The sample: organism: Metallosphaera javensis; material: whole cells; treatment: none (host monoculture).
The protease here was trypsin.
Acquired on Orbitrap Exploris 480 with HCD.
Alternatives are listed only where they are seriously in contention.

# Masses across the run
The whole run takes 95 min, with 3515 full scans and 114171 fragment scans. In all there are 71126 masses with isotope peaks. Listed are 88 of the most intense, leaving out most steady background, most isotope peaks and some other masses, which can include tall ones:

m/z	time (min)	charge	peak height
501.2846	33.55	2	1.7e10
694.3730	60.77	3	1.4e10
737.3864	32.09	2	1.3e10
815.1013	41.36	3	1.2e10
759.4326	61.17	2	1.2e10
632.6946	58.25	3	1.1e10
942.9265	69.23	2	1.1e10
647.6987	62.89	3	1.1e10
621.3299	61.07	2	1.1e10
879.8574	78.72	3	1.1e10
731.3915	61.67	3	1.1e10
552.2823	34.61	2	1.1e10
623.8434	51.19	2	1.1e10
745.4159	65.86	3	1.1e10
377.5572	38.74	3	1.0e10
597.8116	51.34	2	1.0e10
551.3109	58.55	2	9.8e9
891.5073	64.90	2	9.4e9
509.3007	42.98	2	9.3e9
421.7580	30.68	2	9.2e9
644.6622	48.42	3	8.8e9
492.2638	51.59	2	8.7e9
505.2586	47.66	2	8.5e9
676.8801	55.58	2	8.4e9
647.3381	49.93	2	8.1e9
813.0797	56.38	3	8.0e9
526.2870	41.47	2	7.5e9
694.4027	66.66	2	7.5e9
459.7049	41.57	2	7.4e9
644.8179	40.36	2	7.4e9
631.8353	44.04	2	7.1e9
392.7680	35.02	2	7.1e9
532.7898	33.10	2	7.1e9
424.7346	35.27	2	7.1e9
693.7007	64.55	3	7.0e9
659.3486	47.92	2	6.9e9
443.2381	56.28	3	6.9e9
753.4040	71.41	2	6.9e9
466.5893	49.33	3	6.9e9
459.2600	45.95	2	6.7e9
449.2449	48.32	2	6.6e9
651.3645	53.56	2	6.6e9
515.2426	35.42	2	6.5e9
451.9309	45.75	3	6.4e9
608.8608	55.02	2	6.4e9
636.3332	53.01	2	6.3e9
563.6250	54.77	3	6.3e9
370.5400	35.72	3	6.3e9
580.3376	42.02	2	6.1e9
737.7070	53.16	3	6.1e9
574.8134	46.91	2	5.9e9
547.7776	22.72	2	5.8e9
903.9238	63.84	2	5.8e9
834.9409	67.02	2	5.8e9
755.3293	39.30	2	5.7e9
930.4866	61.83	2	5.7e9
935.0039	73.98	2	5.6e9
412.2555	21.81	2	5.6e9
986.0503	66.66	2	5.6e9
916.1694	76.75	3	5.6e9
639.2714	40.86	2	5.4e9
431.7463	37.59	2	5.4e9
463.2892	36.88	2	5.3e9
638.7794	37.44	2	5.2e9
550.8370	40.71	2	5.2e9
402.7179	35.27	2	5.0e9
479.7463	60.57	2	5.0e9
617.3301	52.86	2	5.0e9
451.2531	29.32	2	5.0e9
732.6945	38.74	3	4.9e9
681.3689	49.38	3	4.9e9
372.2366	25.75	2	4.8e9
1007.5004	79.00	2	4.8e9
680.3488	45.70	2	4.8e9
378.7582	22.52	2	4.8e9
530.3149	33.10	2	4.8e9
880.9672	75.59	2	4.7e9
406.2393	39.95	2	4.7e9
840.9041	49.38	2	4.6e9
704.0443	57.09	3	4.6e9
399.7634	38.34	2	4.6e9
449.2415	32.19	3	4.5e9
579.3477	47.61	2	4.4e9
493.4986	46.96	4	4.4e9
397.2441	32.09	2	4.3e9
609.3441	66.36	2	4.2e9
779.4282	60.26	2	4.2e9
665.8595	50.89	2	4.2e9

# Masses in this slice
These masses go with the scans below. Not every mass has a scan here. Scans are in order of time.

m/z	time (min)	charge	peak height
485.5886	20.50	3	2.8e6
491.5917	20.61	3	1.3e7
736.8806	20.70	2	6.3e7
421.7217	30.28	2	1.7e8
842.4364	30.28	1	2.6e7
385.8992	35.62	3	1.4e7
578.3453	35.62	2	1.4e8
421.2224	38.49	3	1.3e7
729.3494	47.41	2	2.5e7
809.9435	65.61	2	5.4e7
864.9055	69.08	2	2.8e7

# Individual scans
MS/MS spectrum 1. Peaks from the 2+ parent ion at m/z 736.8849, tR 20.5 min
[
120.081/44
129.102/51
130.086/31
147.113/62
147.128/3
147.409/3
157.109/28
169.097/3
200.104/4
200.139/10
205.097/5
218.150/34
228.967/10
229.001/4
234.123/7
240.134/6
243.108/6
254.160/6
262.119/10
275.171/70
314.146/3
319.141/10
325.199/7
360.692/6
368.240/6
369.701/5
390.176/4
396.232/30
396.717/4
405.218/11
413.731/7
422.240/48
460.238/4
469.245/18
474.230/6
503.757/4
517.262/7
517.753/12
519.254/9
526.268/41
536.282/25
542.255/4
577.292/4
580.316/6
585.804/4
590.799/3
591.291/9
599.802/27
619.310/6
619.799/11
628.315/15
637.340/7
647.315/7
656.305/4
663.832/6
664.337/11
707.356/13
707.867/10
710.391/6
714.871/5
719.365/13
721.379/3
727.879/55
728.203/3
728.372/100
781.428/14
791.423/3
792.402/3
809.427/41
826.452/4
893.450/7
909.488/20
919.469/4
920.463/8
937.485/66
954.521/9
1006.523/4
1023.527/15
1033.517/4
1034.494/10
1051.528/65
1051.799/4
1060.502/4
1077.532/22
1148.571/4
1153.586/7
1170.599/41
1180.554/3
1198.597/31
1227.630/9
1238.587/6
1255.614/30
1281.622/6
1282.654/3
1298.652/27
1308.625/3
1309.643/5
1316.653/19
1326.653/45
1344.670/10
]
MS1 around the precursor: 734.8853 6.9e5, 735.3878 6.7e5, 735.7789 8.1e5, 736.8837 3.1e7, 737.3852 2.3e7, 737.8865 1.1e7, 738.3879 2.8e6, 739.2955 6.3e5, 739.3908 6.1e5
Rank 1: RPAAPSGTAQNFGAK
Confidence: very high, 99%
Fragment ions:
mz,ion
120.081,Imm-F
129.102,y1-H2O
130.086,y1-NH3
147.113,y1
169.097,int. PA
200.104,int. AQ
200.139,y2-H2O
205.097,int. FG
218.150,y2
234.123,int. NF-CO
240.134,int. PAA
243.108,int. QN
254.160,b2
262.119,int. NF
275.171,y3
314.146,int. AQN
319.141,int. NFG
325.199,b3
360.692,b8-H2O^2
368.240,a4
369.701,b8^2
390.176,int. QNF
396.232,b4
405.218,b9^2
422.240,y4
460.238,b10-H2O^2
469.245,b10^2
517.262,b11-H2O^2
517.753,b11-NH3^2
519.254,y5-NH3
526.268,b11^2
536.282,y5
542.255,int. PSGTAQ
580.316,b6
590.799,b12-H2O^2
591.291,b12-NH3^2
599.802,b12^2
619.310,b13-H2O^2
619.799,b13-NH3^2
628.315,b13^2
637.340,b7
647.315,y6-NH3
663.832,b14^2
664.337,y6
727.879,parent-H2O^2
728.372,parent-NH3^2
781.428,a9
791.423,b9-H2O
792.402,b9-NH3
809.427,b9
893.450,y9
909.488,a10
919.469,b10-H2O
920.463,b10-NH3
937.485,b10
1023.527,a11
1033.517,b11-H2O
1034.494,b11-NH3
1051.528,b11
1060.502,y11-NH3
1077.532,y11
1148.571,y12
1170.599,a12
1198.597,b12
1227.630,a13
1238.587,b13-NH3
1255.614,b13
1298.652,y14-H2O
1316.653,y14
1326.653,b14

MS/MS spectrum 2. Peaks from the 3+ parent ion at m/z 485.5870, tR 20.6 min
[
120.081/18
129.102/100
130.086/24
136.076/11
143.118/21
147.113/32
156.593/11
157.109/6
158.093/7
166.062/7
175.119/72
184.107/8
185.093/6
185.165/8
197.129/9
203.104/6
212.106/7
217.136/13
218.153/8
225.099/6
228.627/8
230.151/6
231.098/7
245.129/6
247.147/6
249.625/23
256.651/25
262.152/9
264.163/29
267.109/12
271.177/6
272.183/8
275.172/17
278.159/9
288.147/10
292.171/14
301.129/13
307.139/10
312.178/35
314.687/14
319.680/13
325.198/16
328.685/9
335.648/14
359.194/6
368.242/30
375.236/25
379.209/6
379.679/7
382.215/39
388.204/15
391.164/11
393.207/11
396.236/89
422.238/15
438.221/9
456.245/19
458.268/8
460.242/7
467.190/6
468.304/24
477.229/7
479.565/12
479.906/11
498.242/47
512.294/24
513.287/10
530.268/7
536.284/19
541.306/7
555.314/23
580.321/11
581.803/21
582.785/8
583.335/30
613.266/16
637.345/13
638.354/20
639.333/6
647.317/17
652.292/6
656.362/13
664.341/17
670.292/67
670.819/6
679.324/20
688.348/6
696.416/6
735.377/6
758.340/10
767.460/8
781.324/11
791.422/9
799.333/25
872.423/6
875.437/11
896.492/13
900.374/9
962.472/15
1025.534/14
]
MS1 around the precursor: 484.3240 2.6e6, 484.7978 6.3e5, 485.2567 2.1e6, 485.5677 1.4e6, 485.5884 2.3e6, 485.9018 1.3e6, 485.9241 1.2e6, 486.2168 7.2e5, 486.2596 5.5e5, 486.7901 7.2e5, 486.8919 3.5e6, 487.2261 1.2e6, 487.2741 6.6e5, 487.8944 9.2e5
Compared with scan 1, the neutral mass is about 18.02 Da lighter. Shared peaks include scan 1's b6, b7, y1, y2, y3, y4, y5 and y6. Moved by the same mass, divided by the ion's charge: scan 1's b9 to 791.422, b10^2 to 460.242, y9 to 875.437.
Rank 1: RPAAPSGT(-18.01)AQNFGAK
Confidence: high, 90%
Fragment ions:
mz,ion
120.081,Imm-F
129.102,y1-H2O
130.086,y1-NH3
147.113,y1
218.153,y2
247.147,b5^2
275.172,y3
325.198,b3
368.242,a4
379.209,b4-NH3
396.236,b4
422.238,y4
438.221,y9^2
460.242,b10^2
479.906,parent-NH3^3
530.268,y11^2
536.284,y5
580.321,b6
581.803,b12-H2O^2
637.345,b7
647.317,y6-NH3
664.341,y6
735.377,y7
791.422,b9
875.437,y9
962.472,y10

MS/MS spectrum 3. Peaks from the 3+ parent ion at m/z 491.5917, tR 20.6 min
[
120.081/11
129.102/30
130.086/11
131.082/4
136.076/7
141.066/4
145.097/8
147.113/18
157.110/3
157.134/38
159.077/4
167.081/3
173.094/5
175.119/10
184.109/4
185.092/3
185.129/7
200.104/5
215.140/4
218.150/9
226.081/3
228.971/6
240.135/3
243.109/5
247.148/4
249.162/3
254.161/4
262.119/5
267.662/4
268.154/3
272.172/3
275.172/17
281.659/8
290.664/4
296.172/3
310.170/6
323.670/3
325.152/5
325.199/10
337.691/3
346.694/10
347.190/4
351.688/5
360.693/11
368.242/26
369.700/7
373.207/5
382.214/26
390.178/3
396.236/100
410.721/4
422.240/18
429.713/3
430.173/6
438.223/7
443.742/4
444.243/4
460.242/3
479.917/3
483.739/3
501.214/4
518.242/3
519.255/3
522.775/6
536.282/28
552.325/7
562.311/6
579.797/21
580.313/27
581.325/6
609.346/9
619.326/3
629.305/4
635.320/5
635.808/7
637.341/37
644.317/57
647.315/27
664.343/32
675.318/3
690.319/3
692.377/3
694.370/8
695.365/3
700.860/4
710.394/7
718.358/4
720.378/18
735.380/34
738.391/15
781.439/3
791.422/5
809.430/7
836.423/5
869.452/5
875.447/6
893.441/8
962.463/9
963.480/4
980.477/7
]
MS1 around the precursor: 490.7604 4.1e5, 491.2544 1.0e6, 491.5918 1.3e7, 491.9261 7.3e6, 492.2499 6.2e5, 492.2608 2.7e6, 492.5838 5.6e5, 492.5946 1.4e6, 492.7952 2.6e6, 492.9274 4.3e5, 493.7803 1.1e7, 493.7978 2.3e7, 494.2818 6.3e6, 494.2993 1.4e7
The same neutral mass as scan 1, in a different charge state and at about the same time. Shared peaks include scan 1's b9, y1, y2, y3, y4, y5, y6 and y9.
Rank 1: RPAAPSGTAQNFGAK
Confidence: very high, 99%
Fragment ions:
mz,ion
120.081,Imm-F
129.102,y1-H2O
130.086,y1-NH3
131.082,int. GT-CO
141.066,int. GT-H2O
145.097,int. TA-CO
147.113,y1
159.077,int. GT
167.081,int. PS-H2O
173.094,int. TA
185.092,int. PS
200.104,int. AQ
218.150,y2
240.135,int. PAA
243.109,int. QN
247.148,b5^2
254.161,b2
262.119,int. NF
275.172,y3
281.659,b6-H2O^2
290.664,b6^2
310.170,b7-H2O^2
325.199,b3
360.693,b8-H2O^2
368.242,a4
369.700,b8^2
390.178,int. QNF
396.236,b4
422.240,y4
438.223,y9-H2O^2
460.242,b10-H2O^2
519.255,y5-NH3
536.282,y5
552.325,a6
562.311,b6-H2O
580.313,b6
609.346,a7
619.326,b7-H2O
637.341,b7
647.315,y6-NH3
664.343,y6
710.394,a8
718.358,y7-NH3
720.378,b8-H2O
735.380,y7
738.391,b8
791.422,b9-H2O
809.430,b9
836.423,y8
875.447,y9-H2O
893.441,y9
962.463,y10-H2O
980.477,y10

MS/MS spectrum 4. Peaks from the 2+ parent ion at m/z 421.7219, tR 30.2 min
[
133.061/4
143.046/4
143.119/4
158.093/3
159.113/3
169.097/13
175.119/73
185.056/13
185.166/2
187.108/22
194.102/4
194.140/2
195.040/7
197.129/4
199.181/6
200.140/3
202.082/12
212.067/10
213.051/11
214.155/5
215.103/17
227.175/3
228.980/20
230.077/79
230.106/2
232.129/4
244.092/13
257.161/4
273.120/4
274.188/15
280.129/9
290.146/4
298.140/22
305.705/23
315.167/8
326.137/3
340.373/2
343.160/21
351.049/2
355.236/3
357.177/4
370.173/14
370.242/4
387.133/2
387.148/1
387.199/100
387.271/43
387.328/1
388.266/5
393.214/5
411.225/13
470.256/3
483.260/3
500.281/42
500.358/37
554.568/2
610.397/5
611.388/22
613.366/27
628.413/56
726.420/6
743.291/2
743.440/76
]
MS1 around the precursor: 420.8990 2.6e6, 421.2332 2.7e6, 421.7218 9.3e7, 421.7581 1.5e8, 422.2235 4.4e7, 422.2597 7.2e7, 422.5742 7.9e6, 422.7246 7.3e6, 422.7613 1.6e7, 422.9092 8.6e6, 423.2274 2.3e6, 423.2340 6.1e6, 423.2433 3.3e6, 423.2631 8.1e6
Rank 1: DNIIPDR
Confidence: very high, 99%
Fragment ions:
mz,ion
158.093,y1-NH3
175.119,y1
199.181,int. II-CO
202.082,a2
212.067,b2-H2O
213.051,b2-NH3
227.175,int. II
230.077,b2
273.120,y2-NH3
290.146,y2
315.167,a3
326.137,b3-NH3
343.160,b3
370.173,y3-NH3
387.199,y3
483.260,y4-NH3
500.281,y4
613.366,y5

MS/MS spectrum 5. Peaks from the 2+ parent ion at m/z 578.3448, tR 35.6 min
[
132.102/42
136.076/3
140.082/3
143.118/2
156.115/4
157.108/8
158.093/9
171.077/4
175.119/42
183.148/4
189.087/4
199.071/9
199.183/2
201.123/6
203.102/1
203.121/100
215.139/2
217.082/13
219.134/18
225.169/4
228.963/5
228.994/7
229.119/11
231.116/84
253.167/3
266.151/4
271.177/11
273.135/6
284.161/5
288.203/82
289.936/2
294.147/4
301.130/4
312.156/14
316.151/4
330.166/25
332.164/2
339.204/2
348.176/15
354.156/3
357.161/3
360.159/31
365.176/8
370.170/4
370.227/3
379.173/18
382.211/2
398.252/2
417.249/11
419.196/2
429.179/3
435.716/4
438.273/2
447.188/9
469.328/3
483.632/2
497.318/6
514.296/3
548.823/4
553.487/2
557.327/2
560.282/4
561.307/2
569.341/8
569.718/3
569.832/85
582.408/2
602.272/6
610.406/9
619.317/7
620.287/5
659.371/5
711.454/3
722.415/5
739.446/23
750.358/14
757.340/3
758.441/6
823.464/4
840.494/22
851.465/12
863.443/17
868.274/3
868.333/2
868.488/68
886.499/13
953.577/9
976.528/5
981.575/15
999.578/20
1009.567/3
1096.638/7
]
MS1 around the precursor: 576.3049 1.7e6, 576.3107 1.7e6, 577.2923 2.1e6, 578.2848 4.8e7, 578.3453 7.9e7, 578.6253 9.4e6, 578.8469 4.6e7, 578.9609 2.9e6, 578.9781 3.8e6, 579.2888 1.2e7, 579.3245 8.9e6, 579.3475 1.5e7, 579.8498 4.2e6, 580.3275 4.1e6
Rank 1: RIQVLEELR
Confidence: very high, 99%
Fragment ions:
mz,ion
157.108,y1-H2O
158.093,y1-NH3
175.119,y1
253.167,b2-NH3
271.177,y2-NH3
288.203,y2
370.227,b6^2
398.252,b3
417.249,y3
469.328,a4
497.318,b4
569.341,parent-H2O^2
569.832,parent-NH3^2
582.408,a5
610.406,b5
659.371,y5
711.454,a6
722.415,b6-NH3
739.446,b6
758.441,y6
840.494,a7
851.465,b7-NH3
868.488,b7
886.499,y7
953.577,a8
981.575,b8
999.578,y8
Probably mixed in: HYAFTHLIMTQGASR, charge 3, m/z 578.29; its peaks: b2 301.130, y6 619.317, b5 620.287, y7 750.358, b6 757.340, y8 863.443, y9 976.528

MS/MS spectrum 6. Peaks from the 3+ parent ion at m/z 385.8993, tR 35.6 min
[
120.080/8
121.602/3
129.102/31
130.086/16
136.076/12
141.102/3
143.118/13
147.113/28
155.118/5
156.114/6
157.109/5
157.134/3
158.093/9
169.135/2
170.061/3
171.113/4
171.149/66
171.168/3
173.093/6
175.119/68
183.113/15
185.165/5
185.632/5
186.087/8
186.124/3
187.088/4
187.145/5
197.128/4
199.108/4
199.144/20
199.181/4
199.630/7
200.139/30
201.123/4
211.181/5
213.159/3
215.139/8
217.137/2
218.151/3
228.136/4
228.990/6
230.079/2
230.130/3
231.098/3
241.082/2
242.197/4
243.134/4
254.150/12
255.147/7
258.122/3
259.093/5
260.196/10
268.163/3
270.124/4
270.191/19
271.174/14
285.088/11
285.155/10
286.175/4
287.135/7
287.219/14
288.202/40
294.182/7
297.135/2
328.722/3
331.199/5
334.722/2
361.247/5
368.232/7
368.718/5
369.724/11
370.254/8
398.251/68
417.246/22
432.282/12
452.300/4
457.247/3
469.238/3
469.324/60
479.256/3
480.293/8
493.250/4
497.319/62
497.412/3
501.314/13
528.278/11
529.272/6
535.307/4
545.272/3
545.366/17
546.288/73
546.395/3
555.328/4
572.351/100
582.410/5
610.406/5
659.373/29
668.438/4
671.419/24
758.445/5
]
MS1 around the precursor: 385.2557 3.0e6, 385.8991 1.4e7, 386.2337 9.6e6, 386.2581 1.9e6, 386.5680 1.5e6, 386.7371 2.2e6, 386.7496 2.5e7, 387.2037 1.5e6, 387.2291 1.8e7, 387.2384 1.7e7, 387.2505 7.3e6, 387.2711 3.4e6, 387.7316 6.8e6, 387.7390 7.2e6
The same neutral mass as scan 5, at another charge and at about the same time. Shared peaks include that scan's b3, b4, b5, y1, y2, y3, y5 and y6.
Rank 1: RIQVLEELR
Confidence: very high, 99%
Fragment ions:
mz,ion
157.109,y1-H2O
158.093,y1-NH3
175.119,y1
199.630,b3^2
242.197,a2
270.191,b2
271.174,y2-NH3
288.202,y2
370.254,a3
398.251,b3
417.246,y3
469.324,a4
480.293,b4-NH3
497.319,b4
528.278,y4-H2O
546.288,y4
582.410,a5
610.406,b5
659.373,y5
758.445,y6

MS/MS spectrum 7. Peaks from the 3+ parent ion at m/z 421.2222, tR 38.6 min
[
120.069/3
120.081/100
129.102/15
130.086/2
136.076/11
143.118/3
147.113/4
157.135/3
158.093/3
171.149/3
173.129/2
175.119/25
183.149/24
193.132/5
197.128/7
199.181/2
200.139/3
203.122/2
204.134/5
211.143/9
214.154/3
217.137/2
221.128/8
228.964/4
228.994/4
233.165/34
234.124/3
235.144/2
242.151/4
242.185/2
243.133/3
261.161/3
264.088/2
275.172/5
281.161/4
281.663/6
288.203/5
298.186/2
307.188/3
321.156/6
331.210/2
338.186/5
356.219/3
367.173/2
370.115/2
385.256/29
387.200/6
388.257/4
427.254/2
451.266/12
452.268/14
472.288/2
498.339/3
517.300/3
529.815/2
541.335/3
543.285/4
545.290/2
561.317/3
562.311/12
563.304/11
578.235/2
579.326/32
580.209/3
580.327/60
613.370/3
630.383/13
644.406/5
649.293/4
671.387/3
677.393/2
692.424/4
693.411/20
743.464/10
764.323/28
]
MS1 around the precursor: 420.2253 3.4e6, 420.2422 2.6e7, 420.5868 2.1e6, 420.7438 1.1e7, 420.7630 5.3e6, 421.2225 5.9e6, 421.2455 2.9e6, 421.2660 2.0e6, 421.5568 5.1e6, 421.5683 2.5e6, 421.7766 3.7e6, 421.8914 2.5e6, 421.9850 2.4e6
Rank 1: RTD(+14.02)FDDIPIR
Confidence: low, 60%
Not ruled out: R(+14.02)TDFDDIPIR - very low, 25%; something else - very low, 15%
The fragments leave the site open.
Fragment ions for the leading candidate:
mz,ion
120.081,Imm-F
158.093,y1-NH3
175.119,y1
193.132,y3^2
288.203,y2
307.188,y5^2
385.256,y3
387.200,b3
498.339,y4
613.370,y5
649.293,b5
764.323,b6

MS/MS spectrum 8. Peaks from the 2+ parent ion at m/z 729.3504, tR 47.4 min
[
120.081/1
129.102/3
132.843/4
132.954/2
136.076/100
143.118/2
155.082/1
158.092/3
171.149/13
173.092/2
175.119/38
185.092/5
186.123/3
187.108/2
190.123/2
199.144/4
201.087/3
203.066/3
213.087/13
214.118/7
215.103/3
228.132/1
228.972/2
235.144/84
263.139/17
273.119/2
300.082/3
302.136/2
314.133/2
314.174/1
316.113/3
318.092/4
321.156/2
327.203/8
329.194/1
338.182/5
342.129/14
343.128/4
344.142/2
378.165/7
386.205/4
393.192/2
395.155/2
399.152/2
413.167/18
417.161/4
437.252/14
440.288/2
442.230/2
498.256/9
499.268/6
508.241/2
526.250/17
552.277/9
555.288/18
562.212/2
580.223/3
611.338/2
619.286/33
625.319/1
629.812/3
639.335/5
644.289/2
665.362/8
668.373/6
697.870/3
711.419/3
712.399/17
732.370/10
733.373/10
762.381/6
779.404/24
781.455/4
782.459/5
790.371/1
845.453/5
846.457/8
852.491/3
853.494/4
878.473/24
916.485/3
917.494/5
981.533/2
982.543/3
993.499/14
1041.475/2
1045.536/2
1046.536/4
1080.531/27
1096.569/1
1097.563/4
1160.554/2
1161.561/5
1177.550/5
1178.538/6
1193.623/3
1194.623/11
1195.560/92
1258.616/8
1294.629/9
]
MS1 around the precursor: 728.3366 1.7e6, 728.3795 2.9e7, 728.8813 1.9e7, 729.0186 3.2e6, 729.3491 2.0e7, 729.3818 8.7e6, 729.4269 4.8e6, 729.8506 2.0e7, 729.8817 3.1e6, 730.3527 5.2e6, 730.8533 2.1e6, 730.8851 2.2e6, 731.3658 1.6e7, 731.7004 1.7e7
Rank 1: YVN(+0.98)SDVNLDVYR
Confidence: very high, 99%
Fragment ions:
mz,ion
136.076,Imm-Y
158.092,y1-NH3
175.119,y1
186.123,int. VN-CO
187.108,int. VN(+0.98)-CO
203.066,int. N(+0.98)S
214.118,int. VN
215.103,int. VN(+0.98)
228.132,int. NL
235.144,a2
263.139,b2
300.082,int. N(+0.98)SD-H2O
302.136,int. VN(+0.98)S
318.092,int. N(+0.98)SD
321.156,y2-NH3
327.203,int. VNL
338.182,y2
378.165,b3
417.161,int. VN(+0.98)SD
437.252,y3
442.230,int. DVNL
552.277,y4
562.212,b5-H2O
580.223,b5
665.362,y5
762.381,y6-NH3
779.404,y6
878.473,y7
993.499,y8
1080.531,y9
1177.550,y10-H2O
1178.538,y10-NH3
1195.560,y10
1294.629,y11

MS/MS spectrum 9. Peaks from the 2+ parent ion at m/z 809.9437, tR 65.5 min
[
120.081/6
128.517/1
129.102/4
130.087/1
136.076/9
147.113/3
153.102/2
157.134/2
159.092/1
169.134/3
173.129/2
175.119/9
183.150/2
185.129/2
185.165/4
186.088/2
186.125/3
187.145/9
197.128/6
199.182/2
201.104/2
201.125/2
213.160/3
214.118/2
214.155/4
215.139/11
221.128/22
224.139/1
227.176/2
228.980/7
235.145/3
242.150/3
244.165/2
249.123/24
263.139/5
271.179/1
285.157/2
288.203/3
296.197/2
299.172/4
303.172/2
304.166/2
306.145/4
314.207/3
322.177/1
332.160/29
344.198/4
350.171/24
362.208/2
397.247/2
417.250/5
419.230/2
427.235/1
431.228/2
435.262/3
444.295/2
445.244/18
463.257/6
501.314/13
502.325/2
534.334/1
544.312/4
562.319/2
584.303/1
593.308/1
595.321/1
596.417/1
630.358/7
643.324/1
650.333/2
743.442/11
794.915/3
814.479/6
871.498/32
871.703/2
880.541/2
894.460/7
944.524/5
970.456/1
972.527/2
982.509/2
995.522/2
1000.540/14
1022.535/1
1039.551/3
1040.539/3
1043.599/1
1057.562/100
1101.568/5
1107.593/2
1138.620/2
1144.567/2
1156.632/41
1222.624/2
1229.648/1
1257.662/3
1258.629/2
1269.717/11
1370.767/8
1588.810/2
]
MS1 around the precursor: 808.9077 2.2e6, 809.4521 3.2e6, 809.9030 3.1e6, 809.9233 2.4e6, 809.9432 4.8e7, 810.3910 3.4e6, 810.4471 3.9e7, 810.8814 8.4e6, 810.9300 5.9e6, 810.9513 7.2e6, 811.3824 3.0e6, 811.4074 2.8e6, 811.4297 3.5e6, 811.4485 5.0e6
Rank 1: TFTLVGEGALEGGVIR
Confidence: very high, 99%
Fragment ions:
mz,ion
120.081,Imm-F
157.134,int. AL-CO
175.119,y1
185.129,int. AL
185.165,int. LV-CO
187.145,int. TL-CO
197.128,int. TL-H2O
213.160,int. LV
214.118,int. GGV
215.139,int. TL
221.128,a2
242.150,int. GAL
249.123,b2
271.179,y2-NH3
288.203,y2
296.197,int. TLV-H2O
314.207,int. TLV
322.177,a3
332.160,b3-H2O
344.198,int. FTL-H2O
350.171,b3
362.208,int. FTL
435.262,a4
444.295,y4
445.244,b4-H2O
463.257,b4
501.314,y5
544.312,b5-H2O
562.319,b5
630.358,y6
743.442,y7
814.479,y8
871.498,y9
1000.540,y10
1039.551,y11-H2O
1040.539,y11-NH3
1057.562,y11
1138.620,y12-H2O
1156.632,y12
1269.717,y13
1370.767,y14

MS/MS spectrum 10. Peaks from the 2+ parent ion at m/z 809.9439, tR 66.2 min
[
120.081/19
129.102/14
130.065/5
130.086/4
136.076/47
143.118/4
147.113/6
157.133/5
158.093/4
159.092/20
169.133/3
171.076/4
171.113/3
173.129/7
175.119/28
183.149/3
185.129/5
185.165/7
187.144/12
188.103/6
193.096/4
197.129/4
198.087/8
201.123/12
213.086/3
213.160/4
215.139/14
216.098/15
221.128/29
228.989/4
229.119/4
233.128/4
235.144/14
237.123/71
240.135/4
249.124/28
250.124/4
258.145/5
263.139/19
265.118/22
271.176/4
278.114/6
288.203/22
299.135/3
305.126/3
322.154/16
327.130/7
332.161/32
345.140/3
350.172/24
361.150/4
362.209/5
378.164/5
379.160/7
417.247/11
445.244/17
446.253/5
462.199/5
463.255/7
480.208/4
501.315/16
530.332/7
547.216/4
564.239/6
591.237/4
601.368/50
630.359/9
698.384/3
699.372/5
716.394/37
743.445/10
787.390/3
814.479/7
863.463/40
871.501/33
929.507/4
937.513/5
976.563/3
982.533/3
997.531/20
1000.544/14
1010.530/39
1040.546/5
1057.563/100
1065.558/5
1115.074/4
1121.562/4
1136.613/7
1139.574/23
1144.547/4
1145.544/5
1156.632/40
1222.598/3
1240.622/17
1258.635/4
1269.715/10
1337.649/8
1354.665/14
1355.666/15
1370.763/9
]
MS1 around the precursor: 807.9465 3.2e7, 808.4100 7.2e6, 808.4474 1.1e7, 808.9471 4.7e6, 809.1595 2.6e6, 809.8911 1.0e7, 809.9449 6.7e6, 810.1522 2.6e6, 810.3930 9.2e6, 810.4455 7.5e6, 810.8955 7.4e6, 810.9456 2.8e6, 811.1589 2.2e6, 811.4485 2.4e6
Same precursor as scan 9. Shared peaks include scan 9's y7, y8, y9, y10, y11, y12, y13 and y14.
Rank 1: TFTLVGEGALEGGVIR
Confidence: very high, 99%
Fragment ions:
mz,ion
120.081,Imm-F
158.093,y1-NH3
175.119,y1
221.128,a2
249.124,b2
271.176,y2-NH3
288.203,y2
332.161,b3-H2O
350.172,b3
362.209,int. FTL
445.244,b4-H2O
463.255,b4
501.315,y5
630.359,y6
743.445,y7
814.479,y8
871.501,y9
982.533,y10-H2O
1000.544,y10
1040.546,y11-NH3
1057.563,y11
1156.632,y12
1269.715,y13
1370.763,y14

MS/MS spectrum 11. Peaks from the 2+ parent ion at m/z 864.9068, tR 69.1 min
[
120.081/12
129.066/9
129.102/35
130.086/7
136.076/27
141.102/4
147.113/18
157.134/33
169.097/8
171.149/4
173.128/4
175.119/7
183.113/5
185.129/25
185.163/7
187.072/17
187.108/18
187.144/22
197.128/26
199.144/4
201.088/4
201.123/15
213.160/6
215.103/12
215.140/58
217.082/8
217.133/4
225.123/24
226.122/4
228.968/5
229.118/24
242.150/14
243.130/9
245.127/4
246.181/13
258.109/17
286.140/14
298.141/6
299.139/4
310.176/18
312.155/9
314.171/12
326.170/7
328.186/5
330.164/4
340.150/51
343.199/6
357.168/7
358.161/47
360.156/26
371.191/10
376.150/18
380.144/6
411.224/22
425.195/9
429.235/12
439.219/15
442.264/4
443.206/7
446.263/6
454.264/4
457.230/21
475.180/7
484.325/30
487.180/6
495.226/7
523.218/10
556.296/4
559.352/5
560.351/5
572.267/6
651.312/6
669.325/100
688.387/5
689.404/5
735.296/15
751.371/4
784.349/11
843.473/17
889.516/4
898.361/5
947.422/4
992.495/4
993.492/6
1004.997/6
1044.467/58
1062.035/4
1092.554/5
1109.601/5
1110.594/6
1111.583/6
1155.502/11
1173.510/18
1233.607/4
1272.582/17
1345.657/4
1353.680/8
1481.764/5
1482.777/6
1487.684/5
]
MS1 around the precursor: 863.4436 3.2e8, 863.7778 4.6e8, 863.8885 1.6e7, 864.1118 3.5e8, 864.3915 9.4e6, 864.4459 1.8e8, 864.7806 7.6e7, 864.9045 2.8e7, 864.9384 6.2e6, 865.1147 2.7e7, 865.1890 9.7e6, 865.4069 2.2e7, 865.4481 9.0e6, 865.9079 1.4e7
Rank 1: EIDVVEPYDPFDYK
Confidence: very high, 99%
Fragment ions:
mz,ion
120.081,Imm-F
129.102,y1-H2O
130.086,y1-NH3
136.076,Imm-Y
147.113,y1
171.149,int. VV-CO
187.108,int. DV-CO
199.144,int. VV
201.123,int. ID-CO
215.103,int. DV
215.140,a2
217.133,int. PF-CO
225.123,b2-H2O
229.118,int. ID
243.130,b2
245.127,int. PF
310.176,y2
314.171,int. DVV
326.170,int. VEP
328.186,int. IDV
330.164,a3
340.150,b3-H2O
358.161,b3
360.156,int. DPF
376.150,int. PYD
429.235,a4
439.219,b4-H2O
457.230,b4
475.180,int. DPFD
523.218,int. YDPF
556.296,b5
572.267,y4
651.312,y5-H2O
669.325,y5
735.296,int. PYDPFD
784.349,y6
947.422,y7
1044.467,y8
1155.502,y9-H2O
1173.510,y9
1272.582,y10

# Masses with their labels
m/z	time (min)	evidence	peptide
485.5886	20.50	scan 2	RPAAPSGT(-18.01)AQNFGAK
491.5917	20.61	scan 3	RPAAPSGTAQNFGAK
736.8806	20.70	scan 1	RPAAPSGTAQNFGAK
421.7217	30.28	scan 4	DNIIPDR
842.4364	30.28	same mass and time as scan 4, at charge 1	DNIIPDR
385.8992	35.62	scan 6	RIQVLEELR
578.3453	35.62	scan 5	RIQVLEELR
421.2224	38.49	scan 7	RTD(+14.02)FDDIPIR (site uncertain)
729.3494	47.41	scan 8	YVN(+0.98)SDVNLDVYR
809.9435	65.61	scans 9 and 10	TFTLVGEGALEGGVIR
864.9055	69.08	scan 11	EIDVVEPYDPFDYK